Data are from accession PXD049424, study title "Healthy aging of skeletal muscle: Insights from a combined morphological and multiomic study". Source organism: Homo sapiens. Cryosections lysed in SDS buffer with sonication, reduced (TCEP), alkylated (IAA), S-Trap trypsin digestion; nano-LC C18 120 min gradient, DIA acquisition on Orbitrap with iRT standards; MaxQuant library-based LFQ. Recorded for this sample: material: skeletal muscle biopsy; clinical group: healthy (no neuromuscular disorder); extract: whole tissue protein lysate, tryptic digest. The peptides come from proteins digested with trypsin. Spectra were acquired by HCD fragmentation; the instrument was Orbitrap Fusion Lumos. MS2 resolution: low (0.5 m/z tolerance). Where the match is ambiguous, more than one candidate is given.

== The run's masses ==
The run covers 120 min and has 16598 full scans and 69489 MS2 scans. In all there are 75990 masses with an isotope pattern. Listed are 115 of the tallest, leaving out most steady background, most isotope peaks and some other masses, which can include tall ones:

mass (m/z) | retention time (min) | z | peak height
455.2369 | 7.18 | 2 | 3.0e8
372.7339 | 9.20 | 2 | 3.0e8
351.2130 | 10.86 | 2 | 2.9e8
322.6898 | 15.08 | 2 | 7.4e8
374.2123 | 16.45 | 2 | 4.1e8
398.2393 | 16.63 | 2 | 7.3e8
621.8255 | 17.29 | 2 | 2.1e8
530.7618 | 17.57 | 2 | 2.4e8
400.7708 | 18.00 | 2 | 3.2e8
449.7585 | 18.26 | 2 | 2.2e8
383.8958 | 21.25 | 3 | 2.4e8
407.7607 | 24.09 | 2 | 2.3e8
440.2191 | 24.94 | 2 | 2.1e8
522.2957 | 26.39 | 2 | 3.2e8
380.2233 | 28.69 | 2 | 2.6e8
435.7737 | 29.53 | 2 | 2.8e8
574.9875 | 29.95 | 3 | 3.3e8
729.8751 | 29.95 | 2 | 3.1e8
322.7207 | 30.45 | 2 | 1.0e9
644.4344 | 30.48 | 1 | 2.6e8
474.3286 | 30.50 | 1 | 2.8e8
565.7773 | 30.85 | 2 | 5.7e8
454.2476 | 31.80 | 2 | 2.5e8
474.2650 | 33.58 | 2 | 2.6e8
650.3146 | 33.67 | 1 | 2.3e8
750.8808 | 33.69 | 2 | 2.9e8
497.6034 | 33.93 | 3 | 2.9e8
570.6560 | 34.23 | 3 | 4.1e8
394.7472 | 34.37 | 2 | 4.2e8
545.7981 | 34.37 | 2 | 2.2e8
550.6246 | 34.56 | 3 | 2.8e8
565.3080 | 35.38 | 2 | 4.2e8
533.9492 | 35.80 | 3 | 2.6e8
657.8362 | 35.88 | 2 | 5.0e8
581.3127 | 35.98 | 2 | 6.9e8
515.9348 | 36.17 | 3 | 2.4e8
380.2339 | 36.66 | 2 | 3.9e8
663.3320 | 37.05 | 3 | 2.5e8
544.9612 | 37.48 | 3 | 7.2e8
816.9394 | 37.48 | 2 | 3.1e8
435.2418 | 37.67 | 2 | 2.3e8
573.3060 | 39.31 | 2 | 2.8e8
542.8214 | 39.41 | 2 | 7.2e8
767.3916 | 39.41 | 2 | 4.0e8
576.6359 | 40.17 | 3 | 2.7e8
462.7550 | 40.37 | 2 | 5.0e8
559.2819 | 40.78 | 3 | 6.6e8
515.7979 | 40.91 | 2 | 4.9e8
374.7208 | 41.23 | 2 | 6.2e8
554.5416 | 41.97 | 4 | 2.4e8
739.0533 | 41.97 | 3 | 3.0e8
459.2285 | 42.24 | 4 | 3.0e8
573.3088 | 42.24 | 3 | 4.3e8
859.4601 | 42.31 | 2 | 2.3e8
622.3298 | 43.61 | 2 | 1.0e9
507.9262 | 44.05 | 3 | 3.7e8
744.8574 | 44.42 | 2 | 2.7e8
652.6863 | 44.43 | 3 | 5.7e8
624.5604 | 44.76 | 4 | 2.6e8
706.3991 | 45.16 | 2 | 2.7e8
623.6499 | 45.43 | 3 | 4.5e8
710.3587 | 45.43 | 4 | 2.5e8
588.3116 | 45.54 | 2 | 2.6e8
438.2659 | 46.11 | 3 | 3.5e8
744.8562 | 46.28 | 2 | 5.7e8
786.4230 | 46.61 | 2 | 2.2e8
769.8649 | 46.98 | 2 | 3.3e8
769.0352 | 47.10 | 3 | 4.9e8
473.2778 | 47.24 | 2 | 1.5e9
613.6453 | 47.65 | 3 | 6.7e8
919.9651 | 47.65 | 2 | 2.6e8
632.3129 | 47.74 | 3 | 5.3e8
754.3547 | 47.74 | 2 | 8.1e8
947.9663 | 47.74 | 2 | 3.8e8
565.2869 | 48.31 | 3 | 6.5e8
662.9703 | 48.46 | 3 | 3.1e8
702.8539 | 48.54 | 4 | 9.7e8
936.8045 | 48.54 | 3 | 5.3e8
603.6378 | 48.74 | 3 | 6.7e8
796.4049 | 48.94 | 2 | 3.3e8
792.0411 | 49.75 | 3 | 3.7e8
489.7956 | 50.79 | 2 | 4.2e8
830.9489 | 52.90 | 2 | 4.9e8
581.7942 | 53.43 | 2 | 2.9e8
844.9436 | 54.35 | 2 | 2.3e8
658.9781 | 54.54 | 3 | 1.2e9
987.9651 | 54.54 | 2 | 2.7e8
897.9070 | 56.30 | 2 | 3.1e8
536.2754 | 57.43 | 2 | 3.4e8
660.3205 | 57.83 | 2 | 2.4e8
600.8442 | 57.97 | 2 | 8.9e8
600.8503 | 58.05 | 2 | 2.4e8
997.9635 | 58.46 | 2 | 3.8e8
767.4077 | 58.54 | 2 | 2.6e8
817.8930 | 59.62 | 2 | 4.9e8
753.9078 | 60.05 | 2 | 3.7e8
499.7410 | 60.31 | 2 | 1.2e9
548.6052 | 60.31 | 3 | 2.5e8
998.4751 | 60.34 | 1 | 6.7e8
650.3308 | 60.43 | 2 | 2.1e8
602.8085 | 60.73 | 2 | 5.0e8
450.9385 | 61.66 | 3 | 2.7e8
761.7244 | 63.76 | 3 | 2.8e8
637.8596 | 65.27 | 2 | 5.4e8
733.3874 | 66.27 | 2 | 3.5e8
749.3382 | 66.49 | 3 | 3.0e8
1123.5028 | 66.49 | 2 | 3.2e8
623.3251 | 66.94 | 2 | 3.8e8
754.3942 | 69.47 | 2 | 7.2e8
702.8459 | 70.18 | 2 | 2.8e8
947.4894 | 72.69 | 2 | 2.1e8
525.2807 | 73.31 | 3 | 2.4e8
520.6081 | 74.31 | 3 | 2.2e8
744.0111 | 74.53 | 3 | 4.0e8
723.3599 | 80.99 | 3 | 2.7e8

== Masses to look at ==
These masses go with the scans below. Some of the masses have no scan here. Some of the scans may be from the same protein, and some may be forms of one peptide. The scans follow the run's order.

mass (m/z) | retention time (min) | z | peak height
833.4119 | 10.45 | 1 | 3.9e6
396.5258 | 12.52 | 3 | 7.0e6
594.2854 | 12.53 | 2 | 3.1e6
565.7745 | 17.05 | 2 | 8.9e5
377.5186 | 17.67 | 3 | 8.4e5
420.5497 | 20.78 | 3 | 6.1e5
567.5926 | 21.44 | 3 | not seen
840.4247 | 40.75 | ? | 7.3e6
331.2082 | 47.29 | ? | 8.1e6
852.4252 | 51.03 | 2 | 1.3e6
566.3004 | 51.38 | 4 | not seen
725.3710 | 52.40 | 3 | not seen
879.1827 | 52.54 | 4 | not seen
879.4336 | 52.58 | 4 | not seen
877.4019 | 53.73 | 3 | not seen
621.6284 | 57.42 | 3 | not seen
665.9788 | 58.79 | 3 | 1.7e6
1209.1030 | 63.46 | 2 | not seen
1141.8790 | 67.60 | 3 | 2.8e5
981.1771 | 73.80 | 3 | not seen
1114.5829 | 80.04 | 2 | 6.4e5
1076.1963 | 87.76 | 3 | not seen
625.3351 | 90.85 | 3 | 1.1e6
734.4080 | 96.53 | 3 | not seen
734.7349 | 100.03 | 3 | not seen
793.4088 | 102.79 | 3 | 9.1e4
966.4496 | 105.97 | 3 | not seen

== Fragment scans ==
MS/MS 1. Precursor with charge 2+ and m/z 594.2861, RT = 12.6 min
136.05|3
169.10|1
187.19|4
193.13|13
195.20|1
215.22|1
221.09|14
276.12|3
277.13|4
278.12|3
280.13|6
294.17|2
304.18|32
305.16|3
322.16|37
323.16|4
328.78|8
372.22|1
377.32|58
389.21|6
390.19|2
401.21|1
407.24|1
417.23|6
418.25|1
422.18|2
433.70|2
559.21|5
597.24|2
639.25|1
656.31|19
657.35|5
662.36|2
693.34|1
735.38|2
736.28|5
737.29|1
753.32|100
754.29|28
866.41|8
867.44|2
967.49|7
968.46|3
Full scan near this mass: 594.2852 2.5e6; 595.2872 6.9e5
First choice: GYTLPPHC(cam)SR
ID confidence: secure, 99%
Assigned peaks:
422.18,y3
559.21,y4
656.31,y5
328.78,y5++
753.32,y6
377.32,y6++
866.41,y7
967.49,y8
221.09,b2
322.16,b3
735.38,y6-H2O
736.28,y6-NH3
304.18,b3-H2O
417.23,b4-H2O
193.13,a2
294.17,a3
136.05,imm(Y)
418.25,b4-H2O isotope
657.35,y5 isotope
737.29,y6-NH3 isotope
754.29,y6 isotope
867.44,y7 isotope
968.46,y8 isotope

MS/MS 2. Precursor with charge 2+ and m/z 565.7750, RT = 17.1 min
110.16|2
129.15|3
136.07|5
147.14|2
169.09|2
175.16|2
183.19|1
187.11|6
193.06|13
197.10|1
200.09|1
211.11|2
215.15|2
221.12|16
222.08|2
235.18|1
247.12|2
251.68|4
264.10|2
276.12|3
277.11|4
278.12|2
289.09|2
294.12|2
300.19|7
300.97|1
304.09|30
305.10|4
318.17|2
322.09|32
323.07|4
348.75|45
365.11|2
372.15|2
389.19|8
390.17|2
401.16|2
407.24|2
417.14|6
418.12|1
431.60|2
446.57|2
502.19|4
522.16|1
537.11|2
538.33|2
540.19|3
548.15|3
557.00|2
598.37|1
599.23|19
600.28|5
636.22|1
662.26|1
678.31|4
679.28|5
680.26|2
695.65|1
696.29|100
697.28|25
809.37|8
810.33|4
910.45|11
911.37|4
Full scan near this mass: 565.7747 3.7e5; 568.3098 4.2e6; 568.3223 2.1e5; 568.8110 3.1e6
Against scan 1, this peptide measures about 57.02 Da lighter. Shared peaks include that scan's b2 and b3. Moved by the same mass, divided by the ion's charge: that scan's y3 to 365.11, y4 to 502.19, y5 to 599.23, y5++ to 300.19, y6 to 696.29.
First choice: GYTLPPHCSR
ID confidence: secure, 99%
Assigned peaks:
175.16,y1
365.11,y3
502.19,y4
599.23,y5
300.19,y5++
696.29,y6
348.75,y6++
809.37,y7
910.45,y8
221.12,b2
322.09,b3
678.31,y6-H2O
679.28,y6-NH3
304.09,b3-H2O
417.14,b4-H2O
193.06,a2
294.12,a3
407.24,a4
110.16,imm(H)
136.07,imm(Y)
418.12,b4-H2O isotope
600.28,y5 isotope
680.26,y6-NH3 isotope
697.28,y6 isotope
810.33,y7 isotope
911.37,y8 isotope

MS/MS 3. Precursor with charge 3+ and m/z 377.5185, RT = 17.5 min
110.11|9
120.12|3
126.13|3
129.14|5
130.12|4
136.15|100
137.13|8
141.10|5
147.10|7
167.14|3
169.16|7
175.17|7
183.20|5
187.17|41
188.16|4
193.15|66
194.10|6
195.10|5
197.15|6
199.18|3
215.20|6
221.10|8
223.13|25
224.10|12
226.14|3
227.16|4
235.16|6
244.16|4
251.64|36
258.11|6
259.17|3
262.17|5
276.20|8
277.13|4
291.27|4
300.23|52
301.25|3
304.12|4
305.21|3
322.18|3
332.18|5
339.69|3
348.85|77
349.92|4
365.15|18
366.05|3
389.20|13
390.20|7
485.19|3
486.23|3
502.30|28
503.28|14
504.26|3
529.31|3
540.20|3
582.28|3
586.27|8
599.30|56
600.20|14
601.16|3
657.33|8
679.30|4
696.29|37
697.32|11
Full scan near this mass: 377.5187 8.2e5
Same neutral mass as scan 2, at another charge and at about the same time. Shared peaks include that scan's b3, y1, y3, y4, y5, y5++, y6 and y6++.
First choice: GYTLPPHCSR
ID confidence: secure, 99%
Assigned peaks:
175.17,y1
262.17,y2
365.15,y3
502.30,y4
251.64,y4++
599.30,y5
300.23,y5++
696.29,y6
348.85,y6++
221.10,b2
322.18,b3
244.16,y2-H2O
485.19,y4-NH3
193.15,a2
110.11,imm(H)
136.15,imm(Y)
366.05,y3 isotope
600.20,y5 isotope
697.32,y6 isotope

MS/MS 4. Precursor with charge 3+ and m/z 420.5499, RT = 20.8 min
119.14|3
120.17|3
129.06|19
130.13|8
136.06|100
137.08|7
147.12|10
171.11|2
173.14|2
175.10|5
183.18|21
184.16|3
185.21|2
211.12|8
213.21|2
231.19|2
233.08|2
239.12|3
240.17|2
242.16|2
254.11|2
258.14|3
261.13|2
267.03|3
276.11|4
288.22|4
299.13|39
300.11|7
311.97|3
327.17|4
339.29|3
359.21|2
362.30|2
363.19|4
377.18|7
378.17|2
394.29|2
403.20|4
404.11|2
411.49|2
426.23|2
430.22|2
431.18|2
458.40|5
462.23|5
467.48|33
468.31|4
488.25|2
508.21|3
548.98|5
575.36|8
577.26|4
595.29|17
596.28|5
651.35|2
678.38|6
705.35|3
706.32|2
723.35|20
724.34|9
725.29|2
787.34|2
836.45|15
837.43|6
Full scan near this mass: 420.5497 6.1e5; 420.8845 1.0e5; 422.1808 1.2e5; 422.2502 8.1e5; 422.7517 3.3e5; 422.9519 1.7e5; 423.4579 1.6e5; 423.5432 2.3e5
First choice: YYPLKSMTEK
ID confidence: secure, 99%
Assigned peaks:
147.12,y1
276.11,y2
377.18,y3
508.21,y4
595.29,y5
723.35,y6
362.30,y6++
836.45,y7
467.48,y8++
327.17,b2
129.06,y1-H2O
258.14,y2-H2O
577.26,y5-H2O
299.13,a2
136.06,imm(Y)
378.17,y3 isotope
596.28,y5 isotope
724.34,y6 isotope
837.43,y7 isotope

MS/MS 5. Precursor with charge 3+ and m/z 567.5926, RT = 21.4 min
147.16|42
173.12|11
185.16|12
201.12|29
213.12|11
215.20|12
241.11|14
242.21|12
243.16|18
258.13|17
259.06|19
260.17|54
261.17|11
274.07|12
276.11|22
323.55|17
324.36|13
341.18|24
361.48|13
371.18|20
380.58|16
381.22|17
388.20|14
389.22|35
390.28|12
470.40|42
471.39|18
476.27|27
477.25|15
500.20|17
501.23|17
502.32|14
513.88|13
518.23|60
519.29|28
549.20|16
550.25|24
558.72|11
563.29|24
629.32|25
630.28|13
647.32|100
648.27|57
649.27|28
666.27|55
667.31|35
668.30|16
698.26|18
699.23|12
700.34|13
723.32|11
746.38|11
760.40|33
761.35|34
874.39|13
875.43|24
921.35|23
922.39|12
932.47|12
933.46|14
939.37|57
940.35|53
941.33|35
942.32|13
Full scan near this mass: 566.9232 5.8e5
First choice: EEAALAGC(cam)HLEDTQR as its M+1 isotope
ID confidence: favoured, 70%
Runners-up: ELM(ox)KELFDQC(cam)ENK as its M+1 isotope (outside chance, 10%); another sequence or form (outside chance, 20%)
Different peptides fit this precursor.
Assigned peaks (first sequence):
260.17,y4++
761.35,y6
558.72,y9++
259.06,b2
939.37,b9
470.40,b9++
241.11,b2-H2O

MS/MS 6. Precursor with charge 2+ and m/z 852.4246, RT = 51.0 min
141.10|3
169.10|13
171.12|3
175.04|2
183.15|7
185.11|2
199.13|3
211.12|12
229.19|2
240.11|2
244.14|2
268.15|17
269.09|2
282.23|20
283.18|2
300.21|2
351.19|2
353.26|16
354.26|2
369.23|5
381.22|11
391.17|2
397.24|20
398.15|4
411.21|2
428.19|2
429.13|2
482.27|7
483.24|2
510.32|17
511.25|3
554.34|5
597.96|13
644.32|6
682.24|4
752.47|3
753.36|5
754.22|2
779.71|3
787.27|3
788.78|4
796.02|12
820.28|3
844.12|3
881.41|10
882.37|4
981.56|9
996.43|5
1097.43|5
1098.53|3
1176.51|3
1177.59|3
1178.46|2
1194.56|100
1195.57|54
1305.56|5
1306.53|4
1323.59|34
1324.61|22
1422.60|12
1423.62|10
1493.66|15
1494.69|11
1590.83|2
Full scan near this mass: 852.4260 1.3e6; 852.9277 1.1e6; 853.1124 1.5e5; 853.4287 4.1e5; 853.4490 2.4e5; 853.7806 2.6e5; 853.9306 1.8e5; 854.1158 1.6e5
First choice: LPAVEPTDQAQYLCR
ID confidence: secure, 99%
Assigned peaks:
175.04,y1
391.17,y3
554.34,y4
682.24,y5
753.36,y6
881.41,y7
996.43,y8
1097.43,y9
1194.56,y10
597.96,y10++
1323.59,y11
1422.60,y12
1493.66,y13
1590.83,y14
796.02,y14++
211.12,b2
282.23,b3
381.22,b4
510.32,b5
1176.51,y10-H2O
1177.59,y10-NH3
1305.56,y11-H2O
183.15,a2
353.26,a4
482.27,a5
511.25,b5 isotope
754.22,y6 isotope
882.37,y7 isotope
1098.53,y9 isotope
1178.46,y10-NH3 isotope
1195.57,y10 isotope
1324.61,y11 isotope
1423.62,y12 isotope
1494.69,y13 isotope

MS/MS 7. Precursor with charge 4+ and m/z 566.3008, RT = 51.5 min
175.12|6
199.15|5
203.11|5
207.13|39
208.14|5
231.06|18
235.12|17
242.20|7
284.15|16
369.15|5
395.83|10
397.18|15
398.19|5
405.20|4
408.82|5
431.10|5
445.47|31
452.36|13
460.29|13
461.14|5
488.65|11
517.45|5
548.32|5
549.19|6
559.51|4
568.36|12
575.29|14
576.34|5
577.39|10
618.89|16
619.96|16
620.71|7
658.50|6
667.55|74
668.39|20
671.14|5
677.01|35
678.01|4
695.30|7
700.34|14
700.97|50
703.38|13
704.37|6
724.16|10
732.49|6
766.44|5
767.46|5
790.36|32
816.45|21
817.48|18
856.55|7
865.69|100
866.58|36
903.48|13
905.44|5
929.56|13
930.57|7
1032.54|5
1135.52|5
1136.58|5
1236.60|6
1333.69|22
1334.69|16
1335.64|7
First choice: YAGLKPGELPTCESLKDTIAR
ID confidence: secure, 98%
Assigned peaks:
175.12,y1
460.29,y4
575.29,y5
703.38,y6
903.48,y8
452.36,y8++
1032.54,y9
1135.52,y10
568.36,y10++
1236.60,y11
618.89,y11++
1333.69,y12
667.55,y12++
445.47,y12+++
865.69,y16++
577.39,y16+++
619.96,y17+++
677.01,y19+++
700.34,y20+++
235.12,b2
405.20,b4
658.50,y12-H2O++
856.55,y16-H2O++
207.13,a2
724.16,y13++ or b14++
816.45,y7 or b8
929.56,b9 or y17++
461.14,y4 isotope
576.34,y5 isotope
704.37,y6 isotope
1136.58,y10 isotope
1334.69,y12 isotope

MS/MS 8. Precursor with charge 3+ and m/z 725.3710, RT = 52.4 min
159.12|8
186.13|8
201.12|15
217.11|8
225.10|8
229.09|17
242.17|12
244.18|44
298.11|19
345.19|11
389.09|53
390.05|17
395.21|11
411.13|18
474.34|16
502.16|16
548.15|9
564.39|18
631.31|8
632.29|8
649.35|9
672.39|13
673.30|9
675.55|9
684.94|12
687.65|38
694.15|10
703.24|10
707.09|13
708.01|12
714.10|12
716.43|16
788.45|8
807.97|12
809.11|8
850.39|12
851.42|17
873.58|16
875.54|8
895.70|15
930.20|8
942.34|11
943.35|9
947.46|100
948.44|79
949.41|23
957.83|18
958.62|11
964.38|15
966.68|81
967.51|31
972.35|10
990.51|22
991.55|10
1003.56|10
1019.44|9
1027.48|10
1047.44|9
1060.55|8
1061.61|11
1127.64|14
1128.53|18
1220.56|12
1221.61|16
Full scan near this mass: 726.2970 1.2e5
First choice: LKGEMMDLQ(deam)HGSLFLQTPK
ID confidence: uncertain, 55%
Runners-up: LKGEMMDLQHGSLFLQTPK as its M+1 isotope (outside chance, 10%); LKGEMMDLQHGSLFLQ(deam)TPK (outside chance, 5%); another sequence or form (outside chance, 30%)
Assigned peaks (first sequence):
244.18,y2
345.19,y3
990.51,y9
1127.64,y10
564.39,y10++
687.65,y18+++
242.17,b2
1047.44,b9
851.42,b15++
716.43,y6-NH3
225.10,b2-NH3
411.13,b4-NH3
672.39,b6-H2O
788.45,b7-NH3
991.55,y9 isotope

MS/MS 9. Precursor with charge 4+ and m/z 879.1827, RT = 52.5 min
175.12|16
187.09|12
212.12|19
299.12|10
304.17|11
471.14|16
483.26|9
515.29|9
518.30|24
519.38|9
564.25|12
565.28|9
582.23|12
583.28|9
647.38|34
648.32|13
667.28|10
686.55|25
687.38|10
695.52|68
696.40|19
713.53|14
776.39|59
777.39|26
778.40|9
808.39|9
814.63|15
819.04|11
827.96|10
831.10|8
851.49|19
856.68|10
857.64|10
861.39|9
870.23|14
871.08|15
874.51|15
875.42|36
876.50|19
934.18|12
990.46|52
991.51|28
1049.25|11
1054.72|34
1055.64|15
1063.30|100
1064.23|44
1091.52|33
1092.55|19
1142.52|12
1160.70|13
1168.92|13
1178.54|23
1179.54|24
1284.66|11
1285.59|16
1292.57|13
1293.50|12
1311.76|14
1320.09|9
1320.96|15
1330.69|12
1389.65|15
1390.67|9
First choice: EGLNSVIKPTQYKPVPDEEPNSTDVEETLER
ID confidence: secure, 99%
Assigned peaks:
175.12,y1
304.17,y2
518.30,y4
647.38,y5
776.39,y6
875.42,y7
990.46,y8
1091.52,y9
1178.54,y10
1292.57,y11
1389.65,y12
695.52,y12++
187.09,b2
713.53,b7
1330.69,b12
827.96,b15++
934.18,b17++
1063.30,b19++
1168.92,b21++
1320.09,b24++
483.26,b5-H2O
582.23,b6-H2O
819.04,b15-H2O++
519.38,y4 isotope
648.32,y5 isotope
777.39,y6 isotope
991.51,y8 isotope
1293.50,y11 isotope
1390.67,y12 isotope

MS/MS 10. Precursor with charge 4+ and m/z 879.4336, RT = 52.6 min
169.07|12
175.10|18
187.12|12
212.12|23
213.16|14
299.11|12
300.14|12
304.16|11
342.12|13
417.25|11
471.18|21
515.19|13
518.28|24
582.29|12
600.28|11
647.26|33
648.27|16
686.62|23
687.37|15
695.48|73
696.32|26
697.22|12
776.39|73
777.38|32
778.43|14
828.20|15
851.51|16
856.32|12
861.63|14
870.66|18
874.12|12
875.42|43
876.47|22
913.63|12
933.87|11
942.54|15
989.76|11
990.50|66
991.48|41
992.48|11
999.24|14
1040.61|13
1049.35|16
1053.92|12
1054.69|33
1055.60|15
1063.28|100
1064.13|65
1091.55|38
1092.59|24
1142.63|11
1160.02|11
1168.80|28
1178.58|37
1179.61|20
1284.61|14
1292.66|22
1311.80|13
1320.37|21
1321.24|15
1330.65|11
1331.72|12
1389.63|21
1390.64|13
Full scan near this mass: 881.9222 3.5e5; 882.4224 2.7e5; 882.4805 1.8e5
First choice: EGLNSVIKPTQYKPVPDEEPNSTDVEETLER as its M+1 isotope
ID confidence: favoured, 80%
Runners-up: another sequence or form (outside chance, 20%)
Assigned peaks:
175.10,y1
304.16,y2
417.25,y3
518.28,y4
647.26,y5
776.39,y6
875.42,y7
990.50,y8
1091.55,y9
1178.58,y10
1292.66,y11
1389.63,y12
695.48,y12++
187.12,b2
300.14,b3
600.28,b6
1330.65,b12
828.20,b15++
933.87,b17++
1063.28,b19++
1168.80,b21++
1320.37,b24++
913.63,b25+++
169.07,b2-H2O
582.29,b6-H2O
989.76,b18-H2O++
648.27,y5 isotope
777.38,y6 isotope
991.48,y8 isotope
1179.61,y10 isotope
1390.64,y12 isotope

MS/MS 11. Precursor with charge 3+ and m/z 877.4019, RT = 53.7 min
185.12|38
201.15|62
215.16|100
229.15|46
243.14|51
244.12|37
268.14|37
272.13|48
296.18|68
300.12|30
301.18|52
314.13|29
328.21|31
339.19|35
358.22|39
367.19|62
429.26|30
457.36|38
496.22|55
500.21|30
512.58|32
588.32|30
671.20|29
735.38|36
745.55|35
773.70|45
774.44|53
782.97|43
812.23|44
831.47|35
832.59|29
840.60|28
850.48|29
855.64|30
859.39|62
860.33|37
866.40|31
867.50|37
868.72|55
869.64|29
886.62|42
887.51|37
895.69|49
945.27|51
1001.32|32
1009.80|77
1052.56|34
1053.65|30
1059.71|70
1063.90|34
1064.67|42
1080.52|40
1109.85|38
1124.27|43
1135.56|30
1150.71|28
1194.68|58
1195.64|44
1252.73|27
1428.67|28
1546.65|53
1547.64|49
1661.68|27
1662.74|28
First choice: unidentified

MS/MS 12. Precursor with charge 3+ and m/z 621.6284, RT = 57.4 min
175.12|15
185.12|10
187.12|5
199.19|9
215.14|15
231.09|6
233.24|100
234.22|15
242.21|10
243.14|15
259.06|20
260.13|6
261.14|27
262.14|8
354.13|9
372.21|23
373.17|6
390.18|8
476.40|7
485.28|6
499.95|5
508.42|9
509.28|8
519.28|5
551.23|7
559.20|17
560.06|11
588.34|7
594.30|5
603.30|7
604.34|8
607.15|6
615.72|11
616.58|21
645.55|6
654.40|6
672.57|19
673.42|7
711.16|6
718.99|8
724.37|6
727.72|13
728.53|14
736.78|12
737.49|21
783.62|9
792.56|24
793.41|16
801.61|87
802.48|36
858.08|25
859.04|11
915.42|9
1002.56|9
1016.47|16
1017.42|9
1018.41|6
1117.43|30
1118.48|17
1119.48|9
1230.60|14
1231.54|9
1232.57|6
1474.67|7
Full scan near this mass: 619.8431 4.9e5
First choice: M(ox)LQGELGGIM(ox)GQEPENK
ID confidence: secure, 98%
Assigned peaks:
390.18,y3
616.58,y5
801.61,y7
588.34,y11++
1474.67,y14
915.42,b9
737.49,b14++
233.24,a2
243.14,b2-H2O or y2-H2O
261.14,y2 or b2
372.21,b3-NH3 or y3-H2O
728.53,b14-H2O++ or b7-NH3
802.48,y7 isotope

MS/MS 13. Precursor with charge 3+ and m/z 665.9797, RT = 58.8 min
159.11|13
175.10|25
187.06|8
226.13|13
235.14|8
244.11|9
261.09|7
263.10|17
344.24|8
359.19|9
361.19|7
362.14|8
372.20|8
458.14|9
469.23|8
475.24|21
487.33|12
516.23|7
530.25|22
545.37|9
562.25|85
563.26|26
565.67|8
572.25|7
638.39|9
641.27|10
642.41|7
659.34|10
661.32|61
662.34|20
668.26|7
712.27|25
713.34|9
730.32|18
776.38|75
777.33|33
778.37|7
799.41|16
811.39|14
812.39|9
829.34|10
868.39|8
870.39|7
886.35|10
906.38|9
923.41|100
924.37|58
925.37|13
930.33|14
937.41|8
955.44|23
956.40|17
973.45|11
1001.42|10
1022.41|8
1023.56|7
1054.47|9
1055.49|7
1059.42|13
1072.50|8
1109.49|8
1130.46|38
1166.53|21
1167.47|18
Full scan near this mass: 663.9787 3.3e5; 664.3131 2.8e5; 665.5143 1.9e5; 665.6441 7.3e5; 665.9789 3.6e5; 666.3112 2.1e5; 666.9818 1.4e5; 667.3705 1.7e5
First choice: GTGGVDTAAVGSVFDVSNADR as its M+1 isotope
ID confidence: favoured, 70%
Runners-up: another sequence or form (outside chance, 30%)
Assigned peaks:
175.10,y1
361.19,y3
475.24,y4
562.25,y5
661.32,y6
776.38,y7
923.41,y8
1022.41,y9
1109.49,y10
1166.53,y11
159.11,b2
372.20,b5
659.34,b8
730.32,b9
829.34,b10
886.35,b11
973.45,b12
1072.50,b13
458.14,y4-NH3
906.38,y8-NH3
469.23,b6-H2O
641.27,b8-H2O
712.27,b9-H2O
811.39,b10-H2O
868.39,b11-H2O
955.44,b12-H2O
1054.47,b13-H2O
487.33,b12++ or b6
563.26,y5 isotope
662.34,y6 isotope
713.34,b9-H2O isotope
777.33,y7 isotope
924.37,y8 isotope
956.40,b12-H2O isotope
1055.49,b13-H2O isotope
1167.47,y11 isotope

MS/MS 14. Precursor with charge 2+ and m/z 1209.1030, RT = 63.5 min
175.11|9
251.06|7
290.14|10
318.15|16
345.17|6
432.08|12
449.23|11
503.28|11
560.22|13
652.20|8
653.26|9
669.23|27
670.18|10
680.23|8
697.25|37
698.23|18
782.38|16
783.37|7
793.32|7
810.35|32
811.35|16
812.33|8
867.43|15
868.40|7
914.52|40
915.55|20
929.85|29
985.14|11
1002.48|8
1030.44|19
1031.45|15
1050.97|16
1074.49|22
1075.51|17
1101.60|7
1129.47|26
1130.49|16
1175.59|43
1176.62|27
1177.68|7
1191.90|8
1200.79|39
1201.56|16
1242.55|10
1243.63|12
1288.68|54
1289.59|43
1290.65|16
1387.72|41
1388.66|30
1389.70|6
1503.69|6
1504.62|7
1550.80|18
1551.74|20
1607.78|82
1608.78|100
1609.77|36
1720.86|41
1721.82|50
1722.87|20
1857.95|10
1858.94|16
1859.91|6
First choice: MWNQHLGYVLTC(cam)PSNLGTGLR
ID confidence: secure, 99%
Assigned peaks:
175.11,y1
345.17,y3
503.28,y5
914.52,y9
1074.49,y10
1175.59,y11
1288.68,y12
1387.72,y13
1550.80,y14
1607.78,y15
1720.86,y16
1857.95,y17
318.15,b2
432.08,b3
560.22,b4
697.25,b5
810.35,b6
867.43,b7
1030.44,b8
1129.47,b9
1242.55,b10
1503.69,b12
680.23,b5-NH3
793.32,b6-NH3
290.14,a2
669.23,a5
782.38,a6
1002.48,a8
1101.60,a9
698.23,b5 isotope
811.35,b6 isotope
868.40,b7 isotope
915.55,y9 isotope
1031.45,b8 isotope
1075.51,y10 isotope
1130.49,b9 isotope
1176.62,y11 isotope
1289.59,y12 isotope
1388.66,y13 isotope
1504.62,b12 isotope
1551.74,y14 isotope
1608.78,y15 isotope
1721.82,y16 isotope

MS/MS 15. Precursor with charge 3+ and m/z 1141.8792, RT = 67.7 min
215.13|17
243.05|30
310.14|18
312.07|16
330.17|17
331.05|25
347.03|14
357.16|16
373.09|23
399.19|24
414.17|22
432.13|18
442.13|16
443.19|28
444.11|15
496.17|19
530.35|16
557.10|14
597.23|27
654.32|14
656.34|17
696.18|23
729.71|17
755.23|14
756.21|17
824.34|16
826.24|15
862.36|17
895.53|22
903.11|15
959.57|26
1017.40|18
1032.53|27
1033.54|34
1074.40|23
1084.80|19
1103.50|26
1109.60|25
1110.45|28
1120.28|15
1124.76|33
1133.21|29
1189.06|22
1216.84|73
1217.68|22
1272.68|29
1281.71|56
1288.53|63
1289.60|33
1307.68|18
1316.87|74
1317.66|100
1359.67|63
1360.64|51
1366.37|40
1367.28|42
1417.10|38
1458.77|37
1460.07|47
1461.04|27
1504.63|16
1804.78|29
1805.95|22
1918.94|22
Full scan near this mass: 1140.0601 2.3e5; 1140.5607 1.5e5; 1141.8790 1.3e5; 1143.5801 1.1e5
First choice: IESSSSTVAEGQTLDLSC(cam)VVAGQ(deam)AHAQVTWYK
ID confidence: uncertain, 40%
Runners-up: IESSSSTVAEGQ(deam)TLDLSC(cam)VVAGQAHAQVTWYK (outside chance, 30%); another sequence or form (outside chance, 30%)
The doubt is over which residue is modified.
Assigned peaks (first sequence):
310.14,y2
496.17,y3
597.23,y4
824.34,y6
895.53,y7
1032.53,y8
1103.50,y9
1289.60,y11
1360.64,y12
1918.94,y17
1017.40,y18++
1074.40,y19++
1124.76,y20++
1189.06,y21++
1216.84,y22++
1281.71,y23++
1316.87,y24++
1366.37,y25++
1417.10,y26++
1504.63,y28++
243.05,b2
330.17,b3
862.36,b9
312.07,b3-H2O
399.19,b4-H2O
215.13,a2
1272.68,y23-H2O++ or y11-NH3

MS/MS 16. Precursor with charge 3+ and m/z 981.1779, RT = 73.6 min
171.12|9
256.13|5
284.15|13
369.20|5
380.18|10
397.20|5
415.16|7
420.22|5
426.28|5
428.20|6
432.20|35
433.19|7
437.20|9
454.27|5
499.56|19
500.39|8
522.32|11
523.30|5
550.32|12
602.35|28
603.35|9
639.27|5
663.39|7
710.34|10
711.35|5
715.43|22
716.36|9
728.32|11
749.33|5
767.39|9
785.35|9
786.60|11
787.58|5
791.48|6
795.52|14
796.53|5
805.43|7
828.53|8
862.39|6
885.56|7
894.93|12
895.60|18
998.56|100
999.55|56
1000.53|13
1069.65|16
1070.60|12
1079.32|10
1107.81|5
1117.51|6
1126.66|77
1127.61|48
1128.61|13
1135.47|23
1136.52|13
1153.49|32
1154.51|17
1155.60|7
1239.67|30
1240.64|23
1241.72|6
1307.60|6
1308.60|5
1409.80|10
First choice: no reliable match

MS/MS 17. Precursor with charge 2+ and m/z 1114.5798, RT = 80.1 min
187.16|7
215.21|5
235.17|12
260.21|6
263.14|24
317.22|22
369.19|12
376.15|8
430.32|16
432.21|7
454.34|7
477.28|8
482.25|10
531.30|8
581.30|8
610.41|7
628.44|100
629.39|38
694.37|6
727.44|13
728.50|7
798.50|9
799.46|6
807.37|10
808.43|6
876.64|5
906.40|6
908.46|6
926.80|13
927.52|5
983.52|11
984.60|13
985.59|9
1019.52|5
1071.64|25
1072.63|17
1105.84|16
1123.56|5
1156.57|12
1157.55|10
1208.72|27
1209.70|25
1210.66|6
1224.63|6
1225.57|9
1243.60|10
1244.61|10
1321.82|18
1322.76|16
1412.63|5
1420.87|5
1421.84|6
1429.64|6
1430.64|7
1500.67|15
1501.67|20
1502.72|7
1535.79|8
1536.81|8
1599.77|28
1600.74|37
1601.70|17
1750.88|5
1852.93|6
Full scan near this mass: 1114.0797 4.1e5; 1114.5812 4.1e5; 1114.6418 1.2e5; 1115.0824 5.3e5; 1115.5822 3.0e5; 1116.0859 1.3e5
First choice: MMITSQDVLHSWAVPTLGLK as its M+1 isotope
ID confidence: favoured, 70%
Runners-up: another sequence or form (outside chance, 30%)
Assigned peaks:
260.21,y2
317.22,y3
430.32,y4
531.30,y5
628.44,y6
727.44,y7
798.50,y8
984.60,y9
1071.64,y10
1208.72,y11
1321.82,y12
1420.87,y13
1535.79,y14
1750.88,y16
926.80,y17++
983.52,y18++
263.14,b2
376.15,b3
477.28,b4
807.37,b7
906.40,b8
1019.52,b9
1156.57,b10
1243.60,b11
1429.64,b12
1500.67,b13
1599.77,b14
610.41,y6-H2O
1225.57,b11-H2O
1412.63,b12-NH3
235.17,a2
629.39,y6 isotope
728.50,y7 isotope
799.46,y8 isotope
808.43,b7 isotope
985.59,y9 isotope
1072.63,y10 isotope
1157.55,b10 isotope
1209.70,y11 isotope
1322.76,y12 isotope
1421.84,y13 isotope
1536.81,y14 isotope

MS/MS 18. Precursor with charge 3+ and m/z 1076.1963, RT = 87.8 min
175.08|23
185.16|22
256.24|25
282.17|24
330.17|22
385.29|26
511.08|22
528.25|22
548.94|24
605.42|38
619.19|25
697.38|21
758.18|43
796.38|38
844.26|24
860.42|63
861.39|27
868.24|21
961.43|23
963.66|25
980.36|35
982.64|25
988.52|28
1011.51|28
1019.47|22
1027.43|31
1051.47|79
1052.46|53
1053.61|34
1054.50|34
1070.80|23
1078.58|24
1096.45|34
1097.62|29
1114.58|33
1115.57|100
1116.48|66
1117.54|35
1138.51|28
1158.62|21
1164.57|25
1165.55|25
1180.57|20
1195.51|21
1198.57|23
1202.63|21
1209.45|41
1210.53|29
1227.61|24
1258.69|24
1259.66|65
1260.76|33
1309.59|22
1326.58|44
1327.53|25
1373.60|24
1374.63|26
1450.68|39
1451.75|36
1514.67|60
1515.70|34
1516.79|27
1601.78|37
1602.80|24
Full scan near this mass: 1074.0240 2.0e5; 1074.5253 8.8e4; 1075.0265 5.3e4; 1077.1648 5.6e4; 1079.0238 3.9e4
First choice: AN(deam)NNIDALEASIVISVSPSAGSPSAPGSSM(ox)PIR
ID confidence: outside chance, 25%
Runners-up: ANN(deam)NIDALEASIVISVSPSAGSPSAPGSSM(ox)PIR (outside chance, 25%); ANN(deam)NIDALEASIVISVSPSAGSPSAP(ox)GSSMPIR (outside chance, 20%); ANNN(deam)IDALEASIVISVSPSAGSPSAPGSSM(ox)PIR (outside chance, 15%); another sequence or form (outside chance, 15%)
The doubt is over which residue is modified.
Assigned peaks (first sequence):
175.08,y1
385.29,y3
619.19,y5
860.42,y8
1115.57,y11
1202.63,y12
1259.66,y13
1514.67,y16
758.18,y16++
1601.78,y17
528.25,b5
1027.43,b10
1114.58,b11
1227.61,b12
1326.58,b13
697.38,b7-NH3
1309.59,b13-NH3
861.39,y8 isotope
1116.48,y11 isotope
1260.76,y13 isotope
1327.53,b13 isotope
1515.70,y16 isotope
1602.80,y17 isotope

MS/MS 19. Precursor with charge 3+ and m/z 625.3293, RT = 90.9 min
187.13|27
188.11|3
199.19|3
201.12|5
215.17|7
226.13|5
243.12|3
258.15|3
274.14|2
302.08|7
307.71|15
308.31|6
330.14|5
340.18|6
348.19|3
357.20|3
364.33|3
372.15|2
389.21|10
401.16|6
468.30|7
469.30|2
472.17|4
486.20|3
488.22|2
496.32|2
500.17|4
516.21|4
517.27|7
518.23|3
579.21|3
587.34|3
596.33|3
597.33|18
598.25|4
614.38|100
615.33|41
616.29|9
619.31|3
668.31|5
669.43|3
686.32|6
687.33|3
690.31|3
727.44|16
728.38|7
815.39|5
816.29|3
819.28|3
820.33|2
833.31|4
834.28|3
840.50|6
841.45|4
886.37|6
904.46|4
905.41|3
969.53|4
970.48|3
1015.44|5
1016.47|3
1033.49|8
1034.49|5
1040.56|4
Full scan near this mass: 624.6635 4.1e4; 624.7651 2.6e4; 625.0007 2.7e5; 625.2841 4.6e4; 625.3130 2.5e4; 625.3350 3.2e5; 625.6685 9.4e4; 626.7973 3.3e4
First choice: TIDWVAFAEIIPQNQK as its M+1 isotope
ID confidence: probable, 90%
Assigned peaks:
389.21,y3
614.38,y5
307.71,y5++
727.44,y6
840.50,y7
969.53,y8
1040.56,y9
215.17,b2
330.14,b3
516.21,b4
686.32,b6
904.46,b8
1033.49,b9
258.15,y2-NH3
372.15,y3-NH3
596.33,y5-H2O
668.31,b6-H2O
815.39,b7-H2O
1015.44,b9-H2O
187.13,a2
597.33,b5-H2O or y5-NH3
687.33,b6 isotope
728.38,y6 isotope
816.29,b7-H2O isotope
841.45,y7 isotope
905.41,b8 isotope
970.48,y8 isotope
1016.47,b9-H2O isotope
1034.49,b9 isotope

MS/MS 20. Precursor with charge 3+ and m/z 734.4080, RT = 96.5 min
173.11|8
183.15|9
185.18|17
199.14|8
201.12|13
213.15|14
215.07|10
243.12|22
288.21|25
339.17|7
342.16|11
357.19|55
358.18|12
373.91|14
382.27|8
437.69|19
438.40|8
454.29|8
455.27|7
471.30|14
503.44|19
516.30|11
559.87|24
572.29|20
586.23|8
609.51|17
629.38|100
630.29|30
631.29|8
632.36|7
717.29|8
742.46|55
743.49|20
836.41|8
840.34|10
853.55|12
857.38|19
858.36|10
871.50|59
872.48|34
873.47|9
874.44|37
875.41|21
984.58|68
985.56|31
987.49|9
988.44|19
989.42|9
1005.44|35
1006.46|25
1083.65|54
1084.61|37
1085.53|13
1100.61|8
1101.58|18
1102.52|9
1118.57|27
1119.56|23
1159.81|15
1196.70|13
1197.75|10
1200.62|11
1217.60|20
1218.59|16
First choice: VTFNGLNQMIVIELGTNPLK
ID confidence: secure, 99%
Assigned peaks:
357.19,y3
471.30,y4
572.29,y5
629.38,y6
742.46,y7
871.50,y8
984.58,y9
1083.65,y10
1196.70,y11
201.12,b2
632.36,b6
874.44,b8
1005.44,b9
503.44,b9++
1118.57,b10
559.87,b10++
1217.60,b11
609.51,b11++
339.17,y3-H2O
454.29,y4-NH3
853.55,y8-H2O
183.15,b2-H2O
857.38,b8-NH3
987.49,b9-H2O
988.44,b9-NH3
1100.61,b10-H2O
1101.58,b10-NH3
1200.62,b11-NH3
173.11,a2
358.18,y3 isotope
630.29,y6 isotope
743.49,y7 isotope
858.36,b8-NH3 isotope
872.48,y8 isotope
875.41,b8 isotope
985.56,y9 isotope
989.42,b9-NH3 isotope
1006.46,b9 isotope
1084.61,y10 isotope
1102.52,b10-NH3 isotope
1119.56,b10 isotope
1197.75,y11 isotope
1218.59,b11 isotope

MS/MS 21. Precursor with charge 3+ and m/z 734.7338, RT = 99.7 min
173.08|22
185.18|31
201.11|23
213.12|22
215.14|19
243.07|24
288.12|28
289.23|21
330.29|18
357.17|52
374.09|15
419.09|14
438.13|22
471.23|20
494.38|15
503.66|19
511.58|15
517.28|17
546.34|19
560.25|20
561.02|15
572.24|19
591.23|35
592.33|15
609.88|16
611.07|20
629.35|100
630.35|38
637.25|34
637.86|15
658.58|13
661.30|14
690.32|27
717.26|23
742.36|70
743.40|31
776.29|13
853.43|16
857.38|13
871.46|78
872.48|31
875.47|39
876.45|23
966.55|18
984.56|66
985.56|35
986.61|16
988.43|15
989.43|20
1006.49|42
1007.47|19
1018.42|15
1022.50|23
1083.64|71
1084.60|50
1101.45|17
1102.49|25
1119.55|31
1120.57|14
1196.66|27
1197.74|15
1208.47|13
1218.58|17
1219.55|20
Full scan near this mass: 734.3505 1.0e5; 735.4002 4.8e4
Against scan 20, this peptide measures about 0.98 Da heavier. The peaks in common include that scan's y4, y5, y6, y7, y8, y9, y10 and y11.
First choice: VTFN(deam)GLNQMIVIELGTNPLK
ID confidence: favoured, 75%
Runners-up: VTFNGLN(deam)QMIVIELGTNPLK (outside chance, 15%); VTFNGLNQ(deam)MIVIELGTNPLK (outside chance, 5%)
The doubt is over which residue is modified.
Assigned peaks (first sequence):
357.17,y3
471.23,y4
572.24,y5
629.35,y6
742.36,y7
871.46,y8
984.56,y9
1083.64,y10
1196.66,y11
201.11,b2
875.47,b8
1006.49,b9
1119.55,b10
560.25,b10++
1218.58,b11
609.88,b11++
853.43,y8-H2O
966.55,y9-H2O
988.43,b9-H2O
989.43,b9-NH3
173.08,a2
857.38,b8-H2O or b16-H2O++
630.35,y6 isotope
743.40,y7 isotope
872.48,y8 isotope
876.45,b8 isotope
985.56,y9 isotope
1007.47,b9 isotope
1084.60,y10 isotope
1120.57,b10 isotope
1197.74,y11 isotope

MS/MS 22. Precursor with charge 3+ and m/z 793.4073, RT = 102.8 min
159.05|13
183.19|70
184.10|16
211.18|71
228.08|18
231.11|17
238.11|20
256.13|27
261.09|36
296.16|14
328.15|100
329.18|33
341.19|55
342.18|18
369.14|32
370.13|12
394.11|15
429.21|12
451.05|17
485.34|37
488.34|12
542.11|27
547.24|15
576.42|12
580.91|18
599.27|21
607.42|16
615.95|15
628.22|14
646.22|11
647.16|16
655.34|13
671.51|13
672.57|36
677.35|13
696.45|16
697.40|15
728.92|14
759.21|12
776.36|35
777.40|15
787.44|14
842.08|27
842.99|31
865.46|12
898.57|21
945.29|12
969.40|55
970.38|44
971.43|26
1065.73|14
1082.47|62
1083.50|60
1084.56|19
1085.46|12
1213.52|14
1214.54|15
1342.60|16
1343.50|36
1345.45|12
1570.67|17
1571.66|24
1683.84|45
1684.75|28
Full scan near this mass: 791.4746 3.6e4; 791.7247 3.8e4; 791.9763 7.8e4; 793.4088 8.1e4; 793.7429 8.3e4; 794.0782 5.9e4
First choice: HLEGMSDQAIMELNLPTGIPIV
ID confidence: probable, 90%
Assigned peaks:
231.11,y2
328.15,y3
599.27,y6
696.45,y7
655.34,b6
898.57,b8
485.34,b9++
1082.47,b10
542.11,b10++
1213.52,b11
607.42,b11++
1342.60,b12
842.08,b15++
776.36,b14-H2O++
1065.73,b20-H2O++
969.40,b9 or b18++
787.44,p-H2O+++

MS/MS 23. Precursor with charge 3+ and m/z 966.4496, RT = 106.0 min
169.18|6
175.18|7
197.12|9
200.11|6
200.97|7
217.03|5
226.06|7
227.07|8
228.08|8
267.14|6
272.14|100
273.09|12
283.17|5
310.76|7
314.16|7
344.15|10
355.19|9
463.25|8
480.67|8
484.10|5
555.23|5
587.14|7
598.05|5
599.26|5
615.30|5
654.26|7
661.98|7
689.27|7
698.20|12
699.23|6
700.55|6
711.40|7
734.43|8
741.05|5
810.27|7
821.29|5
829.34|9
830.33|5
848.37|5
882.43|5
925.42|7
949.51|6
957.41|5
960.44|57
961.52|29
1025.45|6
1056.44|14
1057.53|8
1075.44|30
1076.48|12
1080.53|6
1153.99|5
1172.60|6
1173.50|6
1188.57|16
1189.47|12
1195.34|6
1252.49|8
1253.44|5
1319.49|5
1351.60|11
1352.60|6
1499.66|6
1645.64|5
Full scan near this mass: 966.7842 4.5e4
First choice: LNPQEEVDMPVFFYIDPEFAEDPR
ID confidence: secure, 99%
Assigned peaks:
175.18,y1
272.14,y2
587.14,y5
734.43,y6
960.44,y8
480.67,y8++
1075.44,y9
1188.57,y10
1351.60,y11
1645.64,y13
228.08,b2
711.40,b6
810.27,b7
925.42,b8
463.25,b8++
1056.44,b9
1252.49,b11
700.55,b12++
200.11,a2
961.52,y8 isotope
1057.53,b9 isotope
1076.48,y9 isotope
1189.47,y10 isotope
1253.44,b11 isotope
1352.60,y11 isotope

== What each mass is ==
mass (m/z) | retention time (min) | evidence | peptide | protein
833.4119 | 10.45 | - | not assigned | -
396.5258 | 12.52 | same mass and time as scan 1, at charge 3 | GYTLPPHC(cam)SR | CKM
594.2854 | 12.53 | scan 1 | GYTLPPHC(cam)SR | CKM
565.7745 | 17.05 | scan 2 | GYTLPPHCSR | CKM
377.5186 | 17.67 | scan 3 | GYTLPPHCSR | CKM
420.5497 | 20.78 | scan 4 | YYPLKSMTEK | CKM
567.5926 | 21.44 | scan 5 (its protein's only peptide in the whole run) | EEAALAGC(cam)HLEDTQR as its M+1 isotope (uncertain) | PMFBP1, if the peptide is right (rests on one peptide)
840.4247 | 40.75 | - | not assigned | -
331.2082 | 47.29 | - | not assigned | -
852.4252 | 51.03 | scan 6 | LPAVEPTDQAQYLCR | HSPG2
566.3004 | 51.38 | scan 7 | YAGLKPGELPTCESLKDTIAR | PGAM2
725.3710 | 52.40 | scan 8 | LKGEMMDLQ(deam)HGSLFLQTPK (uncertain) | LDHB, if the peptide is right
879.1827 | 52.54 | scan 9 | EGLNSVIKPTQYKPVPDEEPNSTDVEETLER | TMOD1
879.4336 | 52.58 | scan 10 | EGLNSVIKPTQYKPVPDEEPNSTDVEETLER as its M+1 isotope (uncertain) | TMOD1, if the peptide is right
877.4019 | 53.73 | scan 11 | not assigned | -
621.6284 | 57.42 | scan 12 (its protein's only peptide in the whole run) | M(ox)LQGELGGIM(ox)GQEPENK | PMFBP1 (rests on one peptide)
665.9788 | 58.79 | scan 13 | GTGGVDTAAVGSVFDVSNADR as its M+1 isotope (uncertain) | CKM, if the peptide is right
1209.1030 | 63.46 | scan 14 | MWNQHLGYVLTC(cam)PSNLGTGLR | CKM
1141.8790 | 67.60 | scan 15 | IESSSSTVAEGQTLDLSC(cam)VVAGQ(deam)AHAQVTWYK (only a guess) | HSPG2, if the peptide is right
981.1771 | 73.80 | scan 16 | not assigned | -
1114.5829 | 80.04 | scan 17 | MMITSQDVLHSWAVPTLGLK as its M+1 isotope (uncertain) | MT-CO2, if the peptide is right
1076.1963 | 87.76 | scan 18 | AN(deam)NNIDALEASIVISVSPSAGSPSAPGSSM(ox)PIR (site uncertain) | HSPG2
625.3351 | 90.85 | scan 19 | TIDWVAFAEIIPQNQK as its M+1 isotope | ATP5PD
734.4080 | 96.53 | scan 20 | VTFNGLNQMIVIELGTNPLK | DCN
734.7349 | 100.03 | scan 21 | VTFN(deam)GLNQMIVIELGTNPLK (site uncertain) | DCN
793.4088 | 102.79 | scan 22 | HLEGMSDQAIMELNLPTGIPIV | PGAM2
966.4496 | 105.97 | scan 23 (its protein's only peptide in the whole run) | LNPQEEVDMPVFFYIDPEFAEDPR | COX11 (rests on one peptide)

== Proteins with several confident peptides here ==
- Scans 1, 2, 3, 4 and 14: 3 peptides of Creatine kinase M-type (CKM, P06732). These scans cover residues 139-148, 173-182 and 272-292 of its 381 residues. Scan 13 may belong here too.
- Scans 6 and 18: 2 peptides of Basement membrane-specific heparan sulfate proteoglycan core protein (HSPG2, P98160). These scans cover residues 1920-1934 and 2698-2730 of its 4391 residues. Scan 15 may belong here too.
- Scans 7 and 22: 2 peptides of Phosphoglycerate mutase 2 (PGAM2, P15259). These scans cover residues 142-162 and 196-217 of its 253 residues.